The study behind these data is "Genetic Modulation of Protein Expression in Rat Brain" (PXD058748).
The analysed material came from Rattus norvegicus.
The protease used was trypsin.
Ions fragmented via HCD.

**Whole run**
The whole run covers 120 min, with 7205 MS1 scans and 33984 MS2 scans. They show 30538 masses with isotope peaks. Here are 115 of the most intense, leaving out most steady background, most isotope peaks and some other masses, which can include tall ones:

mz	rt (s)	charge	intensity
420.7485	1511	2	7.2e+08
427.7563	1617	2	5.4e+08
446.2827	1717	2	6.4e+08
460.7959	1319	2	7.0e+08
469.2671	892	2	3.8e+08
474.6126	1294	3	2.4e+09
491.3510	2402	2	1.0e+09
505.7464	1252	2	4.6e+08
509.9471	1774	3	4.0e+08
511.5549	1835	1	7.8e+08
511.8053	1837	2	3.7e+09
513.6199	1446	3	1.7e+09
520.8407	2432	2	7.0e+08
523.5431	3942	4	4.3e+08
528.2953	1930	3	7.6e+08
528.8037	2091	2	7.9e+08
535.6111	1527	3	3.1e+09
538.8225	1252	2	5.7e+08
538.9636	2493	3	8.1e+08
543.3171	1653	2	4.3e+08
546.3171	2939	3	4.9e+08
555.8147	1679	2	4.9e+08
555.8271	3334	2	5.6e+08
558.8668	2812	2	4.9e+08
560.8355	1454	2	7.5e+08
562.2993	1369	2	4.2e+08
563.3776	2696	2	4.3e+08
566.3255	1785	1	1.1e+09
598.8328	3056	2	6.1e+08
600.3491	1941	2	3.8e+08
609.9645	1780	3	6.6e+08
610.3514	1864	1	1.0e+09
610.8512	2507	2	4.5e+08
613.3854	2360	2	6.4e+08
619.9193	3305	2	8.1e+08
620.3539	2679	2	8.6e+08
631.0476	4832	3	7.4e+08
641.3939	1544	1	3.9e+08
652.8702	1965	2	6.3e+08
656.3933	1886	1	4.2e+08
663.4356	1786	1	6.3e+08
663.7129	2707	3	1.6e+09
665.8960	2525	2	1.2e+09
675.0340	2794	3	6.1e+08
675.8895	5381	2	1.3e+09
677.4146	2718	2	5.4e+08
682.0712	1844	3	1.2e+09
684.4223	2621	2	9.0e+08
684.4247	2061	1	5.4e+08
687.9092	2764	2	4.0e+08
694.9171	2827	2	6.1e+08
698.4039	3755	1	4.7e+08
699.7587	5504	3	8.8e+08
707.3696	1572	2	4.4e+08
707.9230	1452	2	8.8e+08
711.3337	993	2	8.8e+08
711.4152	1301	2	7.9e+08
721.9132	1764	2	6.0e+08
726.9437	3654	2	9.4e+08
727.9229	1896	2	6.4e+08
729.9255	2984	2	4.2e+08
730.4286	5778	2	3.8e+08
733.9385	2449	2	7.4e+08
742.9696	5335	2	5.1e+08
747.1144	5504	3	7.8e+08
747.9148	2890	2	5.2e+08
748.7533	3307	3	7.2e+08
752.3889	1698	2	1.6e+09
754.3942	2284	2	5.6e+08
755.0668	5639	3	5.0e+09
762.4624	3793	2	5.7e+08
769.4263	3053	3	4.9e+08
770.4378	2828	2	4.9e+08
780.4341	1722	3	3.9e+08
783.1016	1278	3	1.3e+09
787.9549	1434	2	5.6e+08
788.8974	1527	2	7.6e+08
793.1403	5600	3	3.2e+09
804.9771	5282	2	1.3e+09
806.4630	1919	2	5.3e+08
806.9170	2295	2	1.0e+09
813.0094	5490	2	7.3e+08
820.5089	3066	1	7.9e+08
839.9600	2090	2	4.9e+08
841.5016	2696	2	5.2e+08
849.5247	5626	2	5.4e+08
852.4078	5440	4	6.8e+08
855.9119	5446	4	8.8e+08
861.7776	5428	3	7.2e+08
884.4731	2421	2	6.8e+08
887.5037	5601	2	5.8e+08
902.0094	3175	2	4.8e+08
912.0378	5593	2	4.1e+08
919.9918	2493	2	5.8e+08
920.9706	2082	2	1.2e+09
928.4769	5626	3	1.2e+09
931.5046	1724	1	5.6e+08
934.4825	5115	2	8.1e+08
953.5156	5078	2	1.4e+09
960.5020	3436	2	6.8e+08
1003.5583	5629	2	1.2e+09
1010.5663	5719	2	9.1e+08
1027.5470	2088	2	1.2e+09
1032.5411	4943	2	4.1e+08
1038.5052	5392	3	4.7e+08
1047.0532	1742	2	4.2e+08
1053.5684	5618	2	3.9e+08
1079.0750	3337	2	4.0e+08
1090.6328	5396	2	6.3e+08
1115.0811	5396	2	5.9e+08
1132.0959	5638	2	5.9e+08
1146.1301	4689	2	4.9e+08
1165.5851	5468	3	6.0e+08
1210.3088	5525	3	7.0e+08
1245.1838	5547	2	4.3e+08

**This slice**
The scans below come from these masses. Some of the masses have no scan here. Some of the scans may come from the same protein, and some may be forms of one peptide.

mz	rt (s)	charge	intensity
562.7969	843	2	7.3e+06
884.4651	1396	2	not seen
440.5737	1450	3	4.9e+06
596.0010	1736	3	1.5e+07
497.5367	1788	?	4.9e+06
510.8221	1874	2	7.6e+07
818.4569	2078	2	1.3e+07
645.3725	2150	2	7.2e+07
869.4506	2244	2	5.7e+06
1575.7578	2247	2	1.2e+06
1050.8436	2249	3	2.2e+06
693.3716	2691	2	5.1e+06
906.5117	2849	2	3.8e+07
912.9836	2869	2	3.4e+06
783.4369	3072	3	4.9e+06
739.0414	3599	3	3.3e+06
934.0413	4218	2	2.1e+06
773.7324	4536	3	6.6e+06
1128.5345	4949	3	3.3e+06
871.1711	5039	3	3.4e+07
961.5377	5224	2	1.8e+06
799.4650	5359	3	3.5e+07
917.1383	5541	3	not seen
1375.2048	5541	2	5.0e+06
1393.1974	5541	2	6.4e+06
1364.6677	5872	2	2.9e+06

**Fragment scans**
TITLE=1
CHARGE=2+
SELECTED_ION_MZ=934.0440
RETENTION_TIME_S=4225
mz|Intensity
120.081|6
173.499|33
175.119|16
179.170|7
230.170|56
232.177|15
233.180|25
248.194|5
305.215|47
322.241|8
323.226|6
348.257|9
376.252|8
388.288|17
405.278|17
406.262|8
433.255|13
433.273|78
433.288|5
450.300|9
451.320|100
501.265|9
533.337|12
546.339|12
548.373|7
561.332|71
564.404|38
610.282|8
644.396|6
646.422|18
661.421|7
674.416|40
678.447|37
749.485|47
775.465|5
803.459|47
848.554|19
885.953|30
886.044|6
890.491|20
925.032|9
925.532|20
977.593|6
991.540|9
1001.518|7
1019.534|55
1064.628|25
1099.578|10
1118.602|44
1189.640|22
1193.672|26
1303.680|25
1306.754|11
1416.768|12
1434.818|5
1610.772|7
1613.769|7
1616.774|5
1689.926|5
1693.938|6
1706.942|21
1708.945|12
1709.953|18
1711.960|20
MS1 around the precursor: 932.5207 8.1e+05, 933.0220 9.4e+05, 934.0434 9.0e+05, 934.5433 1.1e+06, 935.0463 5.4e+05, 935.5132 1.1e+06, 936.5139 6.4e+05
Putative peptide: [+304.2071]-QQIESEVANLK[+304.2071]
Confidence: 0.99
From: COP9 signalosome subunit 7A (Cops7a, G3V8Z9)
Ions assigned: 451.320 y1; 433.273 b1; 561.332 b2; 1019.534 b6; 803.459 b4; 305.215 cleaved tag; 749.485 y4; 1118.602 b7; 674.416 b3; 564.404 y2; 678.447 y3; 1193.672 y8; 1303.680 b9; 1064.628 y7; 1189.640 b8; 890.491 b5; 925.532 precursor-NH3++; 848.554 y5; 646.422 a3; 405.278 a1; 533.337 a2; 1416.768 b10; 1306.754 y9; 925.032 precursor-H2O++; 991.540 a6; 661.421 y3-NH3; 1001.518 b6-H2O; 977.593 y6; 1434.818 y10; 775.465 a4

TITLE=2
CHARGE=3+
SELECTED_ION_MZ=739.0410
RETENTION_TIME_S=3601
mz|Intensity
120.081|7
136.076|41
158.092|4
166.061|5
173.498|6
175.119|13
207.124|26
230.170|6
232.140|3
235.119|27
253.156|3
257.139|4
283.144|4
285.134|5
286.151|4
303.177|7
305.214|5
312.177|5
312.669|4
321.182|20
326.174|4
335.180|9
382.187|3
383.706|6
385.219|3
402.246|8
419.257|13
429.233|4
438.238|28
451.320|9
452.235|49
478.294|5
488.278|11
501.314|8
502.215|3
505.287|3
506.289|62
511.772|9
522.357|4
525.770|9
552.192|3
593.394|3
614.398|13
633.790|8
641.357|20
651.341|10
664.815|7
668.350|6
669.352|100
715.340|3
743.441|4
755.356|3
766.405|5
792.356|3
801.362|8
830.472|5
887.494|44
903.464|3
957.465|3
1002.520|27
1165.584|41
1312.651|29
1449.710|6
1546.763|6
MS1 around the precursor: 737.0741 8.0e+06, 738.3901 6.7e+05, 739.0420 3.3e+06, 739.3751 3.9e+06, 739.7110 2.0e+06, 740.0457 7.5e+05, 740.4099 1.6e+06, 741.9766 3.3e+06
Putative peptide: [+304.2071]-NSYPHFYDGSEIVVAGR
Confidence: 0.99
From: Inter-alpha-trypsin inhibitor heavy chain H3 (Itih3, Q63416)
Ions assigned: 669.352 b3; 506.289 b2; 452.235 b5++; 887.494 y9; 136.076 immonium Y; 1165.584 y11; 1312.651 y12; 235.119 PH internal; 1002.520 y10; 207.124 PH-CO internal; 641.357 a3; 175.119 y1; 419.257 b1; 614.398 y6; 488.278 b2-H2O; 651.341 b3-H2O; 525.770 b6++; 501.314 y5; 402.246 y4; 801.362 b11++; 303.177 y3; 120.081 immonium F; 664.815 b8++; 1449.710 y13; 1546.763 y14; 305.214 cleaved tag; 478.294 a2; 285.134 HF internal; 830.472 y8; 766.405 b4; 743.441 y7; 158.092 y1-NH3; 429.233 SEIV internal; 257.139 HF-CO internal; 286.151 y3-NH3; 792.356 b11-H2O++; 903.464 b5; 232.140 y2; 382.187 PHF internal; 385.219 y4-NH3

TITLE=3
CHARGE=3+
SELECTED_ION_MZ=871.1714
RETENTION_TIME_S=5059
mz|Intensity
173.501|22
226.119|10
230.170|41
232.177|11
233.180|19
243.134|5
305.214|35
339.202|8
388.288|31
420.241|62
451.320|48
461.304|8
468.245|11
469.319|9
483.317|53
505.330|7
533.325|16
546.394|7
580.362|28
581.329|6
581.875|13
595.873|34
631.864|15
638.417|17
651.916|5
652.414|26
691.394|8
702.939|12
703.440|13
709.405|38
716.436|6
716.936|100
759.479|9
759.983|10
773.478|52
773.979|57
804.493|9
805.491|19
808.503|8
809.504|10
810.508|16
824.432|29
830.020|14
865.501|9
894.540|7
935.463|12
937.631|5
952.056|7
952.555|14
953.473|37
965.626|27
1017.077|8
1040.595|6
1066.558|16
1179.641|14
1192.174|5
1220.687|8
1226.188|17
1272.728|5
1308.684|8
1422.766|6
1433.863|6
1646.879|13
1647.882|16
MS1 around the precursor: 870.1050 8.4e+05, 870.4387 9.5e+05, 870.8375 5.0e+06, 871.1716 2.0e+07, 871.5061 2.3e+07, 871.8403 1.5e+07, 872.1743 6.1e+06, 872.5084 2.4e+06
Putative peptide: [+304.2071]-DIK[+304.2071]PQLELIEDEEK[+304.2071]
Confidence: 0.99
From: Microtubule-associated protein 1B (Map1b, P15205)
Ions assigned: 716.936 b7++; 420.241 b1; 773.979 b8++ 13C; 483.317 b3++; 773.478 b8++; 451.320 y1; 709.405 y3; 953.473 y5; 305.214 cleaved tag; 595.873 b5++; 824.432 y4; 580.362 y2; 965.626 b3; 652.414 b6++; 533.325 b2; 1647.882 y11 13C; 1066.558 y6; 830.020 b9++; 952.555 b11++ 13C; 1179.641 y7; 1646.879 y11; 935.463 y5-H2O; 468.245 PQLE internal; 226.119 PQ internal; 865.501 precursor-NH3+++; 339.202 PQL internal; 691.394 y3-H2O; 1308.684 y8; 952.056 b11++; 505.330 a2; 546.394 IK[+304.2071] internal; 894.540 b10++; 581.329 PQLEL internal; 243.134 LE internal; 937.631 a3

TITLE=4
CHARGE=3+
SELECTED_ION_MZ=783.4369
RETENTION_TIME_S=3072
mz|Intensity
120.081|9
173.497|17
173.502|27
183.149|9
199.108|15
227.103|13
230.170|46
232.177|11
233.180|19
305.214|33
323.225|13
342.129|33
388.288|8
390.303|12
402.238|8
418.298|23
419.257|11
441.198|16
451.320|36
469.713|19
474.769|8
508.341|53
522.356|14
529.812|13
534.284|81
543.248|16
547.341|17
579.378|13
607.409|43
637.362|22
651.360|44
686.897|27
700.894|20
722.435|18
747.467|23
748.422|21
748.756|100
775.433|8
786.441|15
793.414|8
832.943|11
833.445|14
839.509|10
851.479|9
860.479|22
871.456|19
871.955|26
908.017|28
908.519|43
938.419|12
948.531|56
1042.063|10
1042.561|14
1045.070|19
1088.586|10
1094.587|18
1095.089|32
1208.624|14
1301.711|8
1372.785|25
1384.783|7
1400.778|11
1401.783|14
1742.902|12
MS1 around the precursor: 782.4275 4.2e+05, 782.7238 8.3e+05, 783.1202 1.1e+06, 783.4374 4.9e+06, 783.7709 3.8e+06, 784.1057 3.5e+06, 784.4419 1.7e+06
Putative peptide: [+304.2071]-NDIRPLSNSVPEDVGK[+304.2071]
Confidence: 0.99
From: Small glutamine-rich tetratricopeptide repeat-containing protein beta (Sgtb, Q80W98)
Ions assigned: 534.284 b2; 948.531 y6; 508.341 y2; 651.360 b9++; 607.409 y3; 908.519 y14++ 13C; 451.320 y1; 342.129 PED internal; 305.214 cleaved tag; 908.017 y14++; 871.955 b13++ 13C; 1372.785 a10; 700.894 b10++; 871.456 b13++; 722.435 y4; 441.198 VPED internal; 786.441 b4-NH3; 1401.783 b10 13C; 419.257 b1; 1400.778 b10; 851.479 y5; 474.769 y6++; 402.238 b4++; 1301.711 b9

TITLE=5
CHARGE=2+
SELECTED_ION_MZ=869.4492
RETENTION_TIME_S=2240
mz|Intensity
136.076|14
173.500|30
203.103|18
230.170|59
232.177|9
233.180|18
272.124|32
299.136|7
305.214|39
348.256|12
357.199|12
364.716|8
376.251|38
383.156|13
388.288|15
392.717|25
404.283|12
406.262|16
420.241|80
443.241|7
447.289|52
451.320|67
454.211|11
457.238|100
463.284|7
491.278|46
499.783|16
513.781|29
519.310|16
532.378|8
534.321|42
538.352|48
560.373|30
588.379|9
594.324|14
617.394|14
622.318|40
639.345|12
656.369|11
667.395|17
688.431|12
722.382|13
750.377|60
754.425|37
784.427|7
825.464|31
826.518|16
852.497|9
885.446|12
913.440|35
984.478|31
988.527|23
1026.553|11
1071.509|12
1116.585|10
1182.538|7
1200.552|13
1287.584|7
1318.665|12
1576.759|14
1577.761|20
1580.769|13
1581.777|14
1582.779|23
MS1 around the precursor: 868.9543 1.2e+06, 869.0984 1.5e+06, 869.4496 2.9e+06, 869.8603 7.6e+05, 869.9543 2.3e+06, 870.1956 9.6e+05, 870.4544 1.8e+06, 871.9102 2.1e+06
Putative peptide: [+304.2071]-DAMQYASESK[+304.2071]
Confidence: 0.99
From: Clathrin heavy chain 1 (Cltc, P11442)
Ions assigned: 420.241 b1; 451.320 y1; 750.377 b4; 538.352 y2; 491.278 b2; 622.318 b3; 305.214 cleaved tag; 754.425 y4; 913.440 b5; 984.478 b6; 825.464 y5; 988.527 y6; 667.395 y3; 136.076 immonium Y; 594.324 a3; 722.382 a4; 1200.552 b8; 885.446 a5; 1318.665 y9; 1071.509 b7; 1116.585 y7; 1287.584 b9; 463.284 a2; 1182.538 b8-H2O

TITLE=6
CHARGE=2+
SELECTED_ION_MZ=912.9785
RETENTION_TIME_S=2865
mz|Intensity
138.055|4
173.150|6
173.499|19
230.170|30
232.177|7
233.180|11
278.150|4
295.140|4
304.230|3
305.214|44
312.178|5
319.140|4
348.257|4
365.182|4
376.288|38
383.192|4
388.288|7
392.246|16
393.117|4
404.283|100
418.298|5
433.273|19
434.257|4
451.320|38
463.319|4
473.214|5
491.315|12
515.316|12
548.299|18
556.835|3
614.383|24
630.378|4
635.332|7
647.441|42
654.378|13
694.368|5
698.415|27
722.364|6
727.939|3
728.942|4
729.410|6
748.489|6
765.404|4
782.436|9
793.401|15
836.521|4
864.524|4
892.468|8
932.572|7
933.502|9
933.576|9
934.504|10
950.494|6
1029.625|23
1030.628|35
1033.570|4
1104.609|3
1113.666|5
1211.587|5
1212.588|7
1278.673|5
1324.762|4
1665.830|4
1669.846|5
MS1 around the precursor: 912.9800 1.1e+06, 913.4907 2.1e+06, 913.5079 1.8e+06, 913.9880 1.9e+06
Putative peptide: [+304.2071]-QDSSAVGFDYK[+304.2071]
Confidence: 0.90
From: Src substrate cortactin (Cttn, D3ZGE6)
Ions assigned: 305.214 cleaved tag; 451.320 y1; 614.383 y2; 433.273 b1; 548.299 b2; 793.401 b5; 934.504 y5 13C; 933.502 y5; 892.468 b6; 635.332 b3; 729.410 y3; 722.364 b4; 1211.587 b9; 694.368 a4; 765.404 a5

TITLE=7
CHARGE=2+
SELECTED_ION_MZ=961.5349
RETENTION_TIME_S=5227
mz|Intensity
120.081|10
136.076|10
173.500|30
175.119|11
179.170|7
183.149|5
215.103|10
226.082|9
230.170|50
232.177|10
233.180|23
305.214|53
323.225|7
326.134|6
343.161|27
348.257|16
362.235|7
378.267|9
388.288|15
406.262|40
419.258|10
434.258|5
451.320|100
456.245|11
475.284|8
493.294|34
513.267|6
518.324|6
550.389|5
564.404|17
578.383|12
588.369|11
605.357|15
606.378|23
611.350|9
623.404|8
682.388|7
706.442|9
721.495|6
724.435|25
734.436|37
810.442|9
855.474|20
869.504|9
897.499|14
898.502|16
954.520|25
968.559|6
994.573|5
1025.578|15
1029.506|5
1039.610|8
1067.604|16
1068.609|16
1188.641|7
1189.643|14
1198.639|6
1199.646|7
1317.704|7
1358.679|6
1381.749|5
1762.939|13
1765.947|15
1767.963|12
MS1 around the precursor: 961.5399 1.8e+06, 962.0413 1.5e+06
Putative peptide: [+304.2071]-TSLQYGIMC[+57.0215]LK[+304.2071]
Confidence: 0.99
From: PTPRF interacting protein alpha 2 (Ppfia2, A0A8I6AM56)
Ions assigned: 451.320 y1; 305.214 cleaved tag; 406.262 b1; 734.436 b4; 493.294 b2; 954.520 b6; 724.435 y3; 606.378 b3; 855.474 y4; 564.404 y2; 1068.609 b7 13C; 898.502 b5 13C; 1067.604 b7; 1025.578 y6; 897.499 b5; 578.383 a3; 588.369 b3-H2O; 136.076 immonium Y; 706.442 a4; 378.267 a1; 869.504 a5; 475.284 b2-H2O; 1039.610 a7; 1199.646 b8 13C; 1188.641 y7; 1198.639 b8; 1358.679 b9; 968.559 y5

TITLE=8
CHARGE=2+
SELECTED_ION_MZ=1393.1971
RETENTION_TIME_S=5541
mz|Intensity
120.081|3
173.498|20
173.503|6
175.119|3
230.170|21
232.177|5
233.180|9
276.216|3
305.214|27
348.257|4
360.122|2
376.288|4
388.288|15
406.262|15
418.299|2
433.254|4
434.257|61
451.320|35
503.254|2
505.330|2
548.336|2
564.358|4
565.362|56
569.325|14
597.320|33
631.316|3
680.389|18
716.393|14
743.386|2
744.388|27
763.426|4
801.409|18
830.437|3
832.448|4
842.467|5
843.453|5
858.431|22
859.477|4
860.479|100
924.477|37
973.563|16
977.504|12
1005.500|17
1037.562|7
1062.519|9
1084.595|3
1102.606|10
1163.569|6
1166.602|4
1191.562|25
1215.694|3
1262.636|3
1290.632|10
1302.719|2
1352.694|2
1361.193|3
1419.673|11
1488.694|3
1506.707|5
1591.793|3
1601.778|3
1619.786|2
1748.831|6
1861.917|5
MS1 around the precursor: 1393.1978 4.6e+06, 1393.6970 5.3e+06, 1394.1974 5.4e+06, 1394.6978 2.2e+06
Putative peptide: [+304.2071]-EYFGGFGEVESIELPM[+15.9949]DNK[+304.2071]
Confidence: 0.99
From: Heterogeneous nuclear ribonucleoprotein D0 (Hnrnpd, Q9JJ54)
Ions assigned: 860.479 y5-CH4SO; 434.257 b1; 565.362 y2; 924.477 y5; 451.320 y1; 597.320 b2; 744.388 b3; 305.214 cleaved tag; 1191.562 b8; 858.431 b5; 680.389 y3; 801.409 b4; 1005.500 b6; 973.563 y6-CH4SO; 406.262 a1; 569.325 a2; 716.393 a3; 977.504 a6; 1419.673 b10; 1290.632 b9; 1102.606 y7-CH4SO; 1062.519 b7; 1037.562 y6; 1748.831 b13; 1163.569 a8; 1506.707 b11; 1861.917 b14; 1166.602 y7; 763.426 y4-CH4SO; 1361.193 precursor-CH4SO++; 1601.778 b12-H2O; 120.081 immonium F; 1488.694 b11-H2O; 1262.636 a9; 830.437 a5; 1591.793 a12; 1215.694 y8-CH4SO; 1302.719 y9-CH4SO; 548.336 y2-NH3; 1619.786 b12; 360.122 PM[+15.9949]D internal

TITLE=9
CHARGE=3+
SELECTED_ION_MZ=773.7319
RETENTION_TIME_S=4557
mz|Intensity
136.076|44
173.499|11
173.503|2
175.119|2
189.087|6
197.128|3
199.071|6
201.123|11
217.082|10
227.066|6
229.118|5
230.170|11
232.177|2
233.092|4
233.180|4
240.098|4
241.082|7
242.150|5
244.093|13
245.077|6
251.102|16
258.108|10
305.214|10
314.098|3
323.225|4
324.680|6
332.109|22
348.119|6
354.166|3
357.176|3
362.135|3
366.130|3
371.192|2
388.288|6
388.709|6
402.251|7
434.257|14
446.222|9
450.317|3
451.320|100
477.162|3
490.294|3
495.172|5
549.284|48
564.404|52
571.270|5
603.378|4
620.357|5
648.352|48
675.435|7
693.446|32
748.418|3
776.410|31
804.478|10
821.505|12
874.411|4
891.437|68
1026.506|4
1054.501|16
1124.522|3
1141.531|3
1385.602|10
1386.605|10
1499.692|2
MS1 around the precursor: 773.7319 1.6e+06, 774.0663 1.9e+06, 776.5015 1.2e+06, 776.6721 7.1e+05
Putative peptide: [+304.2071]-EDVQDYSEDLQEIK[+304.2071]
Confidence: 0.99
From: Mitochondrial proton/calcium exchanger protein (Letm1, Q5XIN6)
Ions assigned: 451.320 y1; 891.437 b5; 564.404 y2; 549.284 b2; 648.352 b3; 136.076 immonium Y; 693.446 y3; 776.410 b4; 332.109 SED internal; 1054.501 b6; 251.102 YS internal; 434.257 b1; 244.093 QD internal; 821.505 y4; 201.123 DL-CO internal; 305.214 cleaved tag; 1386.605 b9 13C; 258.108 QE internal; 217.082 SE internal; 804.478 y4-NH3; 1385.602 b9; 675.435 y3-H2O; 402.251 y4-H2O++; 199.071 SE-H2O internal; 245.077 ED internal; 189.087 SE-CO internal; 227.066 ED-H2O internal; 348.119 DYS-H2O internal; 495.172 DYSE internal; 620.357 a3; 229.118 DL internal; 242.150 LQ internal; 1026.506 a6; 240.098 QE-H2O internal; 874.411 b5-NH3; 233.092 YS-H2O internal; 366.130 DYS internal; 314.098 SED-H2O internal; 1141.531 b7; 357.176 DLQ internal; 748.418 a4; 371.192 LQE internal

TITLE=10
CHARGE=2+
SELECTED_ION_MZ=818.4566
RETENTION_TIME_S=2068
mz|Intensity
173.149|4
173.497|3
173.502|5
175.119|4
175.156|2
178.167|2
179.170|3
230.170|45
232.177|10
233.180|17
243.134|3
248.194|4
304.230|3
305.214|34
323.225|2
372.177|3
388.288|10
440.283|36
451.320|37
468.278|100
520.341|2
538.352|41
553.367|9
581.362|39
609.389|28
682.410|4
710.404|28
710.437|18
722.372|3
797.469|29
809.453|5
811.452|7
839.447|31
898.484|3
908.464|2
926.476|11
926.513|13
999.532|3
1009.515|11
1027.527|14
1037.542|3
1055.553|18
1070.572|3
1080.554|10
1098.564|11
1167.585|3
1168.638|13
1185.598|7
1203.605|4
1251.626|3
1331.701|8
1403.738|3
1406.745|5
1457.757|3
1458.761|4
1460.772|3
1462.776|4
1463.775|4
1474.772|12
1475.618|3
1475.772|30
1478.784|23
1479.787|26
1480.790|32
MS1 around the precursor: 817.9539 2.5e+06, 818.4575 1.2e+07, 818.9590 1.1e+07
Putative peptide: [+304.2071]-YIEESTASK[+304.2071]
Confidence: 0.99
From: Mitochondrial proton/calcium exchanger protein (Letm1, Q5XIN6)
Ions assigned: 468.278 b1; 538.352 y2; 581.362 b2; 451.320 y1; 440.283 a1; 305.214 cleaved tag; 839.447 b4; 797.469 y5; 710.404 b3; 609.389 y3; 710.437 y4; 1055.553 y7; 1027.527 b6; 1168.638 y8; 926.513 y6; 1009.515 b6-H2O; 1098.564 b7; 926.476 b5; 1080.554 b7-H2O; 553.367 a2; 811.452 a4; 1185.598 b8; 809.453 precursor-H2O++; 682.410 a3; 1070.572 a7; 999.532 a6; 1167.585 b8-H2O; 898.484 a5; 372.177 IEE internal; 243.134 IE internal; 1037.542 y7-H2O; 908.464 b5-H2O; 520.341 y2-H2O

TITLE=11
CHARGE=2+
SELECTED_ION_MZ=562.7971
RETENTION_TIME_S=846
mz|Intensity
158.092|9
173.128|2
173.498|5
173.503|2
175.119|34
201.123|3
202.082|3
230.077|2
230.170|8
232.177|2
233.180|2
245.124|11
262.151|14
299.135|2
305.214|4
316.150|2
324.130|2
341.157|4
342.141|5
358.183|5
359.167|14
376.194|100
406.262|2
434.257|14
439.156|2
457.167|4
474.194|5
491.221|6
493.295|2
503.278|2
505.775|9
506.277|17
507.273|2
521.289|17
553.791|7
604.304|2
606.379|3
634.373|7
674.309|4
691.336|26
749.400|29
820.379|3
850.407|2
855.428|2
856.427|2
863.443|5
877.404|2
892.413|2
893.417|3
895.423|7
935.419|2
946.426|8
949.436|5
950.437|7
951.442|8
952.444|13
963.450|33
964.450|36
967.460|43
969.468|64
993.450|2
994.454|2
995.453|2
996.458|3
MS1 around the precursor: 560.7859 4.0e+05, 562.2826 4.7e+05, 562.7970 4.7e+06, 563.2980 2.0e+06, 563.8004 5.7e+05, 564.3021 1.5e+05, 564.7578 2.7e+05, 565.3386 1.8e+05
Putative peptide: [+304.2071]-ESLDNSR
Confidence: 0.98
From: Tectonin beta-propeller repeat-containing protein 1 (Tecpr1, Q3ZBA0)
Ions assigned: 376.194 y3; 175.119 y1; 749.400 b4; 691.336 y6; 521.289 b2; 359.167 y3-NH3; 262.151 y2; 434.257 b1; 245.124 y2-NH3; 158.092 y1-NH3; 634.373 b3; 553.791 precursor-H2O++; 491.221 y4; 474.194 y4-NH3; 358.183 y3-H2O; 863.443 b5; 674.309 y6-NH3; 305.214 cleaved tag; 202.082 NS internal; 606.379 a3; 201.123 SL internal; 173.128 SL-CO internal; 316.150 SLD internal; 406.262 a1; 604.304 y5; 230.077 DN internal; 493.295 a2; 503.278 b2-H2O

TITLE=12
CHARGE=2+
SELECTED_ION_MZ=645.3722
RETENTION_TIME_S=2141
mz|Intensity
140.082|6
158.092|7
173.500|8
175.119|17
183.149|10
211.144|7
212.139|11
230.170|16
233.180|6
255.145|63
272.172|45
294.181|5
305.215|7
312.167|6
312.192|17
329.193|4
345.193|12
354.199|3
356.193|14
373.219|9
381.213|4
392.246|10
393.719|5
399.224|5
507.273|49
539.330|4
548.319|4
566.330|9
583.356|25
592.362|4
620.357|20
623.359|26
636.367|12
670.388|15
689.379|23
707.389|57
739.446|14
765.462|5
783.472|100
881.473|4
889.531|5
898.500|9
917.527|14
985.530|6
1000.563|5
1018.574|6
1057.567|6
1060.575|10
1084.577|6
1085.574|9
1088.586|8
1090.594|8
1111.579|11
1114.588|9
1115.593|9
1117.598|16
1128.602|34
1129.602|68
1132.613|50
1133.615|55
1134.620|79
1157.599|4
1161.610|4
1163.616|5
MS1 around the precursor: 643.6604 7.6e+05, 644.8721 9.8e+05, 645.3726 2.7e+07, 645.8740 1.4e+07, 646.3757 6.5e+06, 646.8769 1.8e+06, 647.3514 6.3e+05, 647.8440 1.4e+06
Putative peptide: [+304.2071]-SDISPLTPR
Confidence: 0.99
From: Microtubule-associated protein 1B (Map1b, P15205)
Ions assigned: 783.472 y7; 255.145 y2-NH3; 707.389 b4; 507.273 b2; 272.172 y2; 583.356 y5; 689.379 b4-H2O; 620.357 b3; 312.192 PLT internal; 175.119 y1; 670.388 y6; 917.527 b6; 356.193 y3-NH3; 636.367 precursor-H2O++; 392.246 b1; 183.149 PL-CO internal; 566.330 y5-NH3; 898.500 y8; 373.219 y3; 158.092 y1-NH3; 211.144 PL internal; 305.215 cleaved tag; 1018.574 b7; 765.462 y7-H2O; 294.181 PLT-H2O internal; 399.224 SPLT internal; 1000.563 b7-H2O; 889.531 a6; 592.362 a3; 881.473 y8-NH3

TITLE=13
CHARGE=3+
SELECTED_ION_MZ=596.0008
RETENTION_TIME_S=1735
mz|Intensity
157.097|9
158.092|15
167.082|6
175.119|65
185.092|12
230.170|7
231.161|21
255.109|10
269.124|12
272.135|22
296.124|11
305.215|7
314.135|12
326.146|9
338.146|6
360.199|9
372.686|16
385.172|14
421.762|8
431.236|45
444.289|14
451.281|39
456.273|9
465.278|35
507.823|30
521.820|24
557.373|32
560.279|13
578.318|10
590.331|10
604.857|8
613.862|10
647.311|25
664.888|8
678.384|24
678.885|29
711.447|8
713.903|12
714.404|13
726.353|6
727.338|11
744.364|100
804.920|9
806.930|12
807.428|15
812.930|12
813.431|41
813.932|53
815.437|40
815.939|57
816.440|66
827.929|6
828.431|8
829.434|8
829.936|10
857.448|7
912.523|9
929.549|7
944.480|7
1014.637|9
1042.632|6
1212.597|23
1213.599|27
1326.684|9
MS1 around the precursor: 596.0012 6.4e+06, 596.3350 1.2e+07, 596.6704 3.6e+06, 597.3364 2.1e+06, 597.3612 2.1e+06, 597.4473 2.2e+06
Putative peptide: [+304.2071]-RLPGNSLPSEAANR
Confidence: 0.99
From: Trafficking protein particle complex subunit 9 (Trappc9, E9PU02)
Ions assigned: 744.364 y7; 175.119 y1; 431.236 y4; 465.278 b6++; 557.373 b2-NH3; 678.885 b10++ 13C; 1213.599 y12 13C; 647.311 y6; 678.384 b10++; 521.820 b7++; 1212.597 y12; 272.135 y2-NH3; 231.161 b1++; 372.686 y7++; 158.092 y1-NH3; 385.172 PSEA internal; 714.404 b11++ 13C; 560.279 y5; 269.124 PGN internal; 713.903 b11++; 185.092 PS internal; 314.135 PSE internal; 727.338 y7-NH3; 296.124 PSE-H2O internal; 613.862 b9++; 590.331 precursor-NH3+++; 1014.637 a7; 157.097 PS-CO internal; 360.199 y3; 912.523 b6-NH3; 456.273 b6-H2O++; 421.762 b5++; 604.857 b9-H2O++; 711.447 b4-NH3; 857.448 y8; 929.549 b6; 944.480 y9; 305.215 cleaved tag; 167.082 PS-H2O internal; 1042.632 b7; 726.353 y7-H2O

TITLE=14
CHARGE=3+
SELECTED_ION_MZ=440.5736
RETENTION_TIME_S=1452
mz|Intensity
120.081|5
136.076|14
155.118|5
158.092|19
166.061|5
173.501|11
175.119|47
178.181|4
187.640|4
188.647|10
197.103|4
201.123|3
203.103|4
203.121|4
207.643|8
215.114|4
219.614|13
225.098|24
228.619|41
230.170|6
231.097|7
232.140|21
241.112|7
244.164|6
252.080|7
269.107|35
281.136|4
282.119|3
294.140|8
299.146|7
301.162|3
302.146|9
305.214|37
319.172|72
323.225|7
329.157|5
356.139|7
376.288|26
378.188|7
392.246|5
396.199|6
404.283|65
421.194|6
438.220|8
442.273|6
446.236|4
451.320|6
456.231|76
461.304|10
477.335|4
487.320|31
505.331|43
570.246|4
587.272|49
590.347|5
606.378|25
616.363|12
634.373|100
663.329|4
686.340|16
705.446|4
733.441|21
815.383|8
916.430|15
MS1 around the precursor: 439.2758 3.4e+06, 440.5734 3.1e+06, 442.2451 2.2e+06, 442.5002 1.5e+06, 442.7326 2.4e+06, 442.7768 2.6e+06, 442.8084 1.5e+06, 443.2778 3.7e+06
Putative peptide: [+304.2071]-VTEVMHSGR
Confidence: 0.99
From: Dedicator of cytokinesis 9 (Dock9, F1LSM8)
Ions assigned: 634.373 b3; 456.231 y4; 319.172 y3; 404.283 b1; 587.272 y5; 175.119 y1; 505.331 b2; 228.619 y4++; 305.214 cleaved tag; 269.107 MH internal; 487.320 b2-H2O; 376.288 a1; 606.378 a3; 225.098 HS internal; 733.441 b4; 232.140 y2; 158.092 y1-NH3; 686.340 y6; 916.430 y8; 219.614 y4-H2O++; 616.363 b3-H2O; 302.146 y3-NH3; 815.383 y7; 438.220 y4-H2O; 294.140 y5++; 231.097 TE internal; 241.112 MH-CO internal; 356.139 MHS internal; 203.103 TE-CO internal; 705.446 a4; 197.103 HS-CO internal; 570.246 y5-NH3; 215.114 y2-NH3; 477.335 a2; 301.162 y3-H2O; 282.119 HSG internal

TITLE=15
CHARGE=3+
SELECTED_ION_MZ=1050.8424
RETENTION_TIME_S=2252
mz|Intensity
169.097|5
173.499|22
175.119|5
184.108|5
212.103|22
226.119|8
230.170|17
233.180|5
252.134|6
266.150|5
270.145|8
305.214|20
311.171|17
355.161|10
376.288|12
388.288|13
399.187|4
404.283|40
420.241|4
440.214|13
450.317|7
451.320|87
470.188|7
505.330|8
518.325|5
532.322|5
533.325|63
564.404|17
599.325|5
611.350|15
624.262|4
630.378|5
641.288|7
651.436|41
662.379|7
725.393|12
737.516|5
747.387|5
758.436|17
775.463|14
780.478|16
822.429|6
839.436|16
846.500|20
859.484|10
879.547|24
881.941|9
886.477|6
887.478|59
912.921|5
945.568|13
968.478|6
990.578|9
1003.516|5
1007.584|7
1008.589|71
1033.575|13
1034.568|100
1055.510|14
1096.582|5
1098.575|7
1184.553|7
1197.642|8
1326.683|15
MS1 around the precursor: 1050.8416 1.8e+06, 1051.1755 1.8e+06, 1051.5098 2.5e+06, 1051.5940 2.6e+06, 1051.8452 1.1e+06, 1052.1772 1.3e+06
Putative peptide: [+304.2071]-VEPQEPNVEPATENQESENNC[+57.0215]K[+304.2071]
Confidence: 0.99
From: Proline-rich coiled-coil 2C (Prrc2c, A0ABK0LXS5)
Ions assigned: 451.320 y1; 533.325 b2; 887.478 b5; 404.283 b1; 305.214 cleaved tag; 758.436 b4; 311.171 PNV internal; 839.436 y4; 611.350 y2; 1326.683 b9; 1055.510 y6; 440.214 EPNV internal; 376.288 a1; 725.393 y3; 859.484 a5; 355.161 EPQ internal; 1197.642 b8; 270.145 PAT internal; 505.330 a2; 641.288 PATENQ internal; 1098.575 b7; 1184.553 y7; 252.134 PAT-H2O internal; 968.478 y5; 630.378 b3; 912.921 y13++; 399.187 EPAT internal

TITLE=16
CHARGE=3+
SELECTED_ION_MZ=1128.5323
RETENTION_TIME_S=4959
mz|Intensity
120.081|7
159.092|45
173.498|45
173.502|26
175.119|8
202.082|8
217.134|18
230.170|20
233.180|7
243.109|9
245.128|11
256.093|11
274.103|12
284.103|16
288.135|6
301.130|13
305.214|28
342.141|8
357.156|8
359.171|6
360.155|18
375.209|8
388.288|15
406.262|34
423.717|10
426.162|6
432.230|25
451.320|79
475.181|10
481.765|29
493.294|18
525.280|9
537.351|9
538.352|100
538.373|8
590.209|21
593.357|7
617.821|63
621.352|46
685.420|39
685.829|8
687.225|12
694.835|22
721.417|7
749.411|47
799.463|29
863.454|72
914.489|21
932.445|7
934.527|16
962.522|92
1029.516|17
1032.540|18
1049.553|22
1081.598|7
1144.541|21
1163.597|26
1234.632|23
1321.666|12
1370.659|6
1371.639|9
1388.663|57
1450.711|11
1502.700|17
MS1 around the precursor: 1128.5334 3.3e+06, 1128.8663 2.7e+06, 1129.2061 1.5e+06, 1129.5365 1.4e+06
Putative peptide: [+304.2071]-TSQQNVSNASEGSTWNPFDDDNFSK[+304.2071]
Confidence: 0.99
From: AP2-associated protein kinase 1 (Aak1, P0C1X8)
Ions assigned: 538.352 y2; 962.522 b6; 451.320 y1; 863.454 b5; 1388.663 y9; 749.411 b4; 621.352 b3; 159.092 immonium W; 685.420 y3; 406.262 b1; 799.463 y4; 305.214 cleaved tag; 1163.597 b8; 1234.632 b9; 694.835 y9++; 1049.553 b7; 1144.541 y7; 590.209 PFDDD internal; 914.489 y5; 217.134 PF-CO internal; 360.155 PFD internal; 493.294 b2; 1029.516 y6; 1502.700 y10; 934.527 a6; 301.130 WN internal; 274.103 SEG internal; 1321.666 b10; 1450.711 b11; 245.128 PF internal; 256.093 SEG-H2O internal; 475.181 PFDD internal; 243.109 QN internal; 1371.639 y9-NH3; 685.829 y9-H2O++; 202.082 SN internal; 120.081 immonium F; 721.417 a4; 593.357 a3; 1370.659 y9-H2O; 288.135 TW internal; 359.171 NPF internal

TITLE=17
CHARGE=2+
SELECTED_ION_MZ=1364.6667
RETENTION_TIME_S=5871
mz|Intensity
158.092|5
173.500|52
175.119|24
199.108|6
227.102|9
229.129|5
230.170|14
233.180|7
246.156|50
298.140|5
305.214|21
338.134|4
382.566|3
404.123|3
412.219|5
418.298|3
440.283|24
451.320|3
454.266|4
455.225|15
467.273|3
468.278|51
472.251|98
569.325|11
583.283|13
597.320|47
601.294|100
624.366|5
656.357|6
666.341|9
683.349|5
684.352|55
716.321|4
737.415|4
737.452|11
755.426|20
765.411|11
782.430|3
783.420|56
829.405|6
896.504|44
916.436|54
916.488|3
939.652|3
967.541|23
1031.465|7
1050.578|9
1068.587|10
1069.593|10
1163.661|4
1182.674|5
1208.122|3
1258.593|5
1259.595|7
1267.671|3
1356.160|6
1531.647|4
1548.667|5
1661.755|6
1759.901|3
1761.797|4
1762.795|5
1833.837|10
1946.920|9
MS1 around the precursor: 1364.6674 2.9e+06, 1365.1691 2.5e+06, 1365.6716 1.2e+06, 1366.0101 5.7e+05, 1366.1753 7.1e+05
Putative peptide: [+304.2071]-YESVIATLC[+57.0215]ENLDSLDEPEAR
Confidence: 0.99
From: AP-1 complex subunit beta-1 (Ap1b1, P52303)
Ions assigned: 601.294 y5; 472.251 y4; 783.420 b4; 684.352 b3; 916.436 y8; 468.278 b1; 246.156 y2; 597.320 b2; 896.504 b5; 440.283 a1; 175.119 y1; 967.541 b6; 305.214 cleaved tag; 755.426 a4; 455.225 y4-NH3; 583.283 y5-H2O; 569.325 a2; 765.411 b4-H2O; 1069.593 b7 13C; 1068.587 b7; 666.341 b3-H2O; 1050.578 b7-H2O; 227.102 EP internal; 1031.465 y9; 1259.595 y11 13C; 829.405 y7; 656.357 a3; 1356.160 precursor-NH3++; 199.108 EP-CO internal; 1258.593 y11; 158.092 y1-NH3; 298.140 PEA internal; 229.129 y2-NH3; 1762.795 y15 13C; 1163.661 b8-H2O; 716.321 y6; 1761.797 y15; 404.123 C[+57.0215]EN internal

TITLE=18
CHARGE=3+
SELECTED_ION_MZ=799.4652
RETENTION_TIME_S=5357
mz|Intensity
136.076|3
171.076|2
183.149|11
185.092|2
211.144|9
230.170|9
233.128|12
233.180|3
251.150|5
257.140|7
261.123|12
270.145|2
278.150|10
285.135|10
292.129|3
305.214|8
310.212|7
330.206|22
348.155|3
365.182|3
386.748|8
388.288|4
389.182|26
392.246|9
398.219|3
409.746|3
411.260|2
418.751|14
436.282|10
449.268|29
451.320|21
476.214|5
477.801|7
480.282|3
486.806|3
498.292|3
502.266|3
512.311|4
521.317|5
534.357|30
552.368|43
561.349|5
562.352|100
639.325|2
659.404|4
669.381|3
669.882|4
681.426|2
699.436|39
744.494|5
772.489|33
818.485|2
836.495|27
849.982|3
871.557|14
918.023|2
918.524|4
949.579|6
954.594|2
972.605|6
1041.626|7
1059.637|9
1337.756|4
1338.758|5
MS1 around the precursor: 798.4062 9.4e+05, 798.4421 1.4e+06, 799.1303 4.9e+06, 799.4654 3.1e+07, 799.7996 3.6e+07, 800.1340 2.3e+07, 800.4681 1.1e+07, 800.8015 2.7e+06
Putative peptide: [+304.2071]-SGIPIVTSPYQIHFTK[+304.2071]
Confidence: 0.99
From: Complement C3 (C3, P01026)
Ions assigned: 562.352 b3; 552.368 y2; 699.436 y3; 772.489 b5; 534.357 a3; 449.268 b2; 836.495 y4; 389.182 PYQ internal; 451.320 y1; 871.557 b6; 418.751 y4++; 261.123 PY internal; 233.128 PY-CO internal; 183.149 IP-CO internal; 285.135 HF internal; 1059.637 b8; 211.144 IP internal; 392.246 b1; 305.214 cleaved tag; 257.140 HF-CO internal; 1041.626 b8-H2O; 310.212 PIV internal; 972.605 b7; 949.579 y5; 476.214 SPYQ internal; 744.494 a5; 251.150 IH internal; 1338.758 y8 13C; 1337.756 y8; 918.524 y13++ 13C; 659.404 b4; 669.882 y8++ 13C; 669.381 y8++; 409.746 y4-H2O++; 292.129 YQ internal; 136.076 immonium Y; 502.266 PYQI internal; 348.155 SPY internal; 498.292 PIVTS internal; 398.219 IHF internal; 639.325 PYQIH internal; 411.260 PIVT internal; 681.426 y3-H2O; 954.594 b7-H2O; 185.092 SP internal; 818.485 y4-H2O; 918.023 y13++

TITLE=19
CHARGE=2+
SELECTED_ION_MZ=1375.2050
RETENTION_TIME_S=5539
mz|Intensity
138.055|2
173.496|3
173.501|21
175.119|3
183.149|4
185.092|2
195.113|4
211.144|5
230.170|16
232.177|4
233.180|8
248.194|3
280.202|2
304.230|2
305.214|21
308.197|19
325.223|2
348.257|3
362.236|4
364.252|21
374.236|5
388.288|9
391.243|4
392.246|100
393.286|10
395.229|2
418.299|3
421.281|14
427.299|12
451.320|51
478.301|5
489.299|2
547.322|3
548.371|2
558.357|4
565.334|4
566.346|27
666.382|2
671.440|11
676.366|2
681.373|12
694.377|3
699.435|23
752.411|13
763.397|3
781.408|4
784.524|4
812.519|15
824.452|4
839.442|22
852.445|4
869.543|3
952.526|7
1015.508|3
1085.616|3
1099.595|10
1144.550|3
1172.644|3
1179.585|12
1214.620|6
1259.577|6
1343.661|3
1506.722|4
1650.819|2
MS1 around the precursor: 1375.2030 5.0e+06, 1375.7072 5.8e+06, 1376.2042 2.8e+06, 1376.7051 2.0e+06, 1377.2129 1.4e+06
Putative peptide: [+304.2071]-SPPLIGSESAYEDFLSADDK[+304.2071]
Confidence: 0.99
From: Microtubule-associated protein 1B (Map1b, P15205)
Ions assigned: 392.246 b1; 451.320 y1; 566.346 y2; 699.435 b4; 839.442 y5; 364.252 a1; 305.214 cleaved tag; 308.197 PPL internal; 812.519 b5; 421.281 PPLI internal; 752.411 y4; 1179.585 y19++; 681.373 y3; 671.440 a4; 1099.595 y7; 952.526 y6; 1214.620 y8; 478.301 PPLIG internal; 211.144 PL internal; 183.149 PL-CO internal; 1506.722 y10; 565.334 PPLIGS internal; 195.113 PP internal; 784.524 a5; 558.357 a3; 1085.616 b8; 1343.661 y9; 1172.644 b9; 869.543 b6; 1650.819 b13; 489.299 b2

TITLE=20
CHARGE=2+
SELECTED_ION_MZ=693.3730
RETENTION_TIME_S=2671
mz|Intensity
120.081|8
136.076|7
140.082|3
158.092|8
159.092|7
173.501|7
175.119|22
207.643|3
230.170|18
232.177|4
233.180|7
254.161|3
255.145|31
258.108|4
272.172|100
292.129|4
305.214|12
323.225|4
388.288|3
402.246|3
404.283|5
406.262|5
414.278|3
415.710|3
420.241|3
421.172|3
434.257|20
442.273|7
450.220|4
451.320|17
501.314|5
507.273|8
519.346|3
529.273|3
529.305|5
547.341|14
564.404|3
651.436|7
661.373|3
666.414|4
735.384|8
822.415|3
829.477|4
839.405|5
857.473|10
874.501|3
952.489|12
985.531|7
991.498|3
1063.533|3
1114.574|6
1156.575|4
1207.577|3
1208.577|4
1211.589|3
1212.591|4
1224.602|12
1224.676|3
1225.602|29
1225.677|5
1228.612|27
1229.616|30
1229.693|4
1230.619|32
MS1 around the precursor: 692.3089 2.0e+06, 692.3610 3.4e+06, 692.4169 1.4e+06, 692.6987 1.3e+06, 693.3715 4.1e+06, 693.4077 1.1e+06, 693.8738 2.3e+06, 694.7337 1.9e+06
Putative peptide: [+304.2071]-EIFYQEPR
Confidence: 0.98
From: Proline-rich protein 3 (Prr3, Q6MG07)
Ions assigned: 272.172 y2; 255.145 y2-NH3; 175.119 y1; 434.257 b1; 547.341 b2; 952.489 y7; 305.214 cleaved tag; 857.473 b4; 120.081 immonium F; 158.092 y1-NH3; 136.076 immonium Y; 985.531 b5; 1114.574 b6; 839.405 y6; 406.262 a1; 258.108 QE internal; 292.129 YQ internal; 829.477 a4; 666.414 a3; 254.161 y2-H2O; 529.273 y4; 421.172 YQE internal; 519.346 a2

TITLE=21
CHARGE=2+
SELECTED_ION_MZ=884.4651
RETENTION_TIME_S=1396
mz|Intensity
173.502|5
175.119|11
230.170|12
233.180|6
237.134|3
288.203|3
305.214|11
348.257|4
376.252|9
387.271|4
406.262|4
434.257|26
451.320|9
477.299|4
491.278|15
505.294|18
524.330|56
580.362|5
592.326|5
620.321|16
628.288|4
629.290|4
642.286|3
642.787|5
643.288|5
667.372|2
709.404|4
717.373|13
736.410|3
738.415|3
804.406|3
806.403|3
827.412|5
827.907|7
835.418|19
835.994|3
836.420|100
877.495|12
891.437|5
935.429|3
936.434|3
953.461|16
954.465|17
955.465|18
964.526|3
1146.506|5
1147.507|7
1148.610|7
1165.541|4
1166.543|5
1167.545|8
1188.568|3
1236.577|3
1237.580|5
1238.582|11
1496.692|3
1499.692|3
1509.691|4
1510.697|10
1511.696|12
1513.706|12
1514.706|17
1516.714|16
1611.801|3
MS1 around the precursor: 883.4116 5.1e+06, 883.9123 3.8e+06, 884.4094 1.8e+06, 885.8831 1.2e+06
Putative peptide: [+304.2071]-ADEPSSPAEEK[+304.2071]
Confidence: 0.99
From: General transcription factor IIIC subunit 4 (Gtf3c4, A0A8I6AGY8)
Ions assigned: 620.321 b3; 491.278 b2; 717.373 b4; 877.495 y5; 305.214 cleaved tag; 451.320 y1; 376.252 b1; 1148.610 y8; 580.362 y2; 592.326 a3; 891.437 b6; 348.257 a1; 709.404 y3; 1188.568 b9; 804.406 b5; 964.526 y6

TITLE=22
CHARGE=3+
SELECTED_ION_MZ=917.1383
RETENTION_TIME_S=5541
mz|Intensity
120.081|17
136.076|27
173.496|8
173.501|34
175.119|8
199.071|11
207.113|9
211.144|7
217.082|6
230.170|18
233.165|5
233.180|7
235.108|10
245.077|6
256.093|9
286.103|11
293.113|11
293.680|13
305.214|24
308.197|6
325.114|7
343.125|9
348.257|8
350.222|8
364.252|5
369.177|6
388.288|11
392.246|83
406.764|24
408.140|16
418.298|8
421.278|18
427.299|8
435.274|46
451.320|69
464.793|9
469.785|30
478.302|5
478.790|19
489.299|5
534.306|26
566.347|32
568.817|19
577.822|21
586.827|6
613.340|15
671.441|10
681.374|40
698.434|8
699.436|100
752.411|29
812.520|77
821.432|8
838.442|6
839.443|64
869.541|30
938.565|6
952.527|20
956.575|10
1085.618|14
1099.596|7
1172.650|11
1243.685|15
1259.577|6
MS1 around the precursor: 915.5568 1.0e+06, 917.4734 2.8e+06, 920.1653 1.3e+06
The same neutral mass as scan 19, at another charge and at about the same time. The peaks in common include that scan's b9, y1, y2, y3, y4, y5, y6 and y7.
Putative peptide: [+304.2071]-SPPLIGSESAYEDFLSADDK[+304.2071]
Confidence: 0.99
From: Microtubule-associated protein 1B (Map1b, P15205)
Ions assigned: 699.436 b4; 392.246 b1; 812.520 b5; 451.320 y1; 839.443 y5; 681.374 y3; 566.347 y2; 869.541 b6; 752.411 y4; 136.076 immonium Y; 305.214 cleaved tag; 952.527 y6; 421.278 PPLI internal; 120.081 immonium F; 408.140 YED internal; 1243.685 b10; 1085.618 b8; 293.113 YE internal; 199.071 SE-H2O internal; 1172.650 b9; 671.441 a4; 235.108 AY internal; 956.575 b7; 207.113 AY-CO internal; 821.432 y5-H2O; 1099.596 y7; 211.144 PL internal; 245.077 ED internal; 217.082 SE internal; 308.197 PPL internal; 938.565 b7-H2O; 364.252 a1; 489.299 b2; 478.302 PPLIG internal

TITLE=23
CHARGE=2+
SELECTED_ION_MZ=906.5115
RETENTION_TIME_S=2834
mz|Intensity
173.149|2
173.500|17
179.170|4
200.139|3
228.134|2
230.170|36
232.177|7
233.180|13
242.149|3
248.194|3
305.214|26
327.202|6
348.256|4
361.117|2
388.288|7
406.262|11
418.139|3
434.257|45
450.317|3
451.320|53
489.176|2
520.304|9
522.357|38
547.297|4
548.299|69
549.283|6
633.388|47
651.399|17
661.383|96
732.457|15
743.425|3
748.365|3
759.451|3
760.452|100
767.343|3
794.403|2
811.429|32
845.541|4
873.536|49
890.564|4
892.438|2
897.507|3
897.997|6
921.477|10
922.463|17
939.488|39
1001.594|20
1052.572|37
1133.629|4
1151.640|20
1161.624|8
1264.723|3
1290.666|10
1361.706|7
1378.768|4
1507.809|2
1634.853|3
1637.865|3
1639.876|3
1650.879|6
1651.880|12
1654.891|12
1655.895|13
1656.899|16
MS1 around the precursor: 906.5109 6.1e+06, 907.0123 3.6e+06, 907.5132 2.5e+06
Putative peptide: [+304.2071]-ENIVIQC[+57.0215]EAK[+304.2071]
Confidence: 0.99
From: Neuronal cell adhesion molecule (Nrcam, P97686)
Ions assigned: 760.452 b4; 661.383 b3; 548.299 b2; 451.320 y1; 873.536 b5; 633.388 a3; 434.257 b1; 939.488 y5; 522.357 y2; 1052.572 y6; 811.429 y4; 305.214 cleaved tag; 1151.640 y7; 1001.594 b6; 651.399 y3; 922.463 y5-NH3; 732.457 a4; 406.262 a1; 921.477 y5-H2O; 1290.666 b8; 520.304 a2; 1161.624 b7; 1361.706 b9; 897.997 precursor-NH3++; 327.202 NIV internal; 1378.768 y9; 845.541 a5; 1133.629 y7-H2O; 1264.723 y8; 200.139 NI-CO internal; 743.425 b4-NH3; 897.507 precursor-H2O++; 242.149 IQ internal; 418.139 QC[+57.0215]E internal; 489.176 QC[+57.0215]EA internal; 361.117 C[+57.0215]EA internal; 794.403 y4-NH3; 228.134 NI internal

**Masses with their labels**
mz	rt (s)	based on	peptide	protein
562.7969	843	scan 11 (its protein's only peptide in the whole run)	[+304.2071]-ESLDNSR	Tecpr1 (rests on one peptide)
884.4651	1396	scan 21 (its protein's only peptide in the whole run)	[+304.2071]-ADEPSSPAEEK[+304.2071]	Gtf3c4 (rests on one peptide)
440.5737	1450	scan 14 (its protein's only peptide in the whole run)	[+304.2071]-VTEVMHSGR	Dock9 (rests on one peptide)
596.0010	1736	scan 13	[+304.2071]-RLPGNSLPSEAANR	Trappc9
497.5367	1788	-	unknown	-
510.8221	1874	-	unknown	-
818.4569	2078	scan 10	[+304.2071]-YIEESTASK[+304.2071]	Letm1
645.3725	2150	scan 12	[+304.2071]-SDISPLTPR	Map1b
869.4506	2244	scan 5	[+304.2071]-DAMQYASESK[+304.2071]	Cltc
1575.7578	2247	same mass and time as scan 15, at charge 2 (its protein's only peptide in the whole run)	[+304.2071]-VEPQEPNVEPATENQESENNC[+57.0215]K[+304.2071]	Prrc2c (rests on one peptide)
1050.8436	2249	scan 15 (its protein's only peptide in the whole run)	[+304.2071]-VEPQEPNVEPATENQESENNC[+57.0215]K[+304.2071]	Prrc2c (rests on one peptide)
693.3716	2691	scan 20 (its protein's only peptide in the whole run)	[+304.2071]-EIFYQEPR	Prr3 (rests on one peptide)
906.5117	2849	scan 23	[+304.2071]-ENIVIQC[+57.0215]EAK[+304.2071]	Nrcam
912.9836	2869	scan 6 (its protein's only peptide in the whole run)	[+304.2071]-QDSSAVGFDYK[+304.2071]	Cttn (rests on one peptide)
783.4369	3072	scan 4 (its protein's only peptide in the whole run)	[+304.2071]-NDIRPLSNSVPEDVGK[+304.2071]	Sgtb (rests on one peptide)
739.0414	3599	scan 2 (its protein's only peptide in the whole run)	[+304.2071]-NSYPHFYDGSEIVVAGR	Itih3 (rests on one peptide)
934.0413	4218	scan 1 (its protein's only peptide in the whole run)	[+304.2071]-QQIESEVANLK[+304.2071]	Cops7a (rests on one peptide)
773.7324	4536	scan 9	[+304.2071]-EDVQDYSEDLQEIK[+304.2071]	Letm1
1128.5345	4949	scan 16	[+304.2071]-TSQQNVSNASEGSTWNPFDDDNFSK[+304.2071]	Aak1
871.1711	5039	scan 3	[+304.2071]-DIK[+304.2071]PQLELIEDEEK[+304.2071]	Map1b
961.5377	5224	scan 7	[+304.2071]-TSLQYGIMC[+57.0215]LK[+304.2071]	Ppfia2
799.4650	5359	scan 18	[+304.2071]-SGIPIVTSPYQIHFTK[+304.2071]	C3
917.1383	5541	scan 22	[+304.2071]-SPPLIGSESAYEDFLSADDK[+304.2071]	Map1b
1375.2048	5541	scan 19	[+304.2071]-SPPLIGSESAYEDFLSADDK[+304.2071]	Map1b
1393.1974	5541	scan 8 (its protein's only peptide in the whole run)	[+304.2071]-EYFGGFGEVESIELPM[+15.9949]DNK[+304.2071]	Hnrnpd (rests on one peptide)
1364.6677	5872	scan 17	[+304.2071]-YESVIATLC[+57.0215]ENLDSLDEPEAR	Ap1b1

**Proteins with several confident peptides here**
- Scans 3, 12, 19 and 22: 3 peptides of Microtubule-associated protein 1B (Map1b, P15205). These scans cover residues 846-859, 1393-1412 and 1775-1783 of its 2461 residues.
- Scans 9 and 10: 2 peptides of Mitochondrial proton/calcium exchanger protein (Letm1, Q5XIN6). These scans cover residues 573-586 and 597-605 of its 739 residues.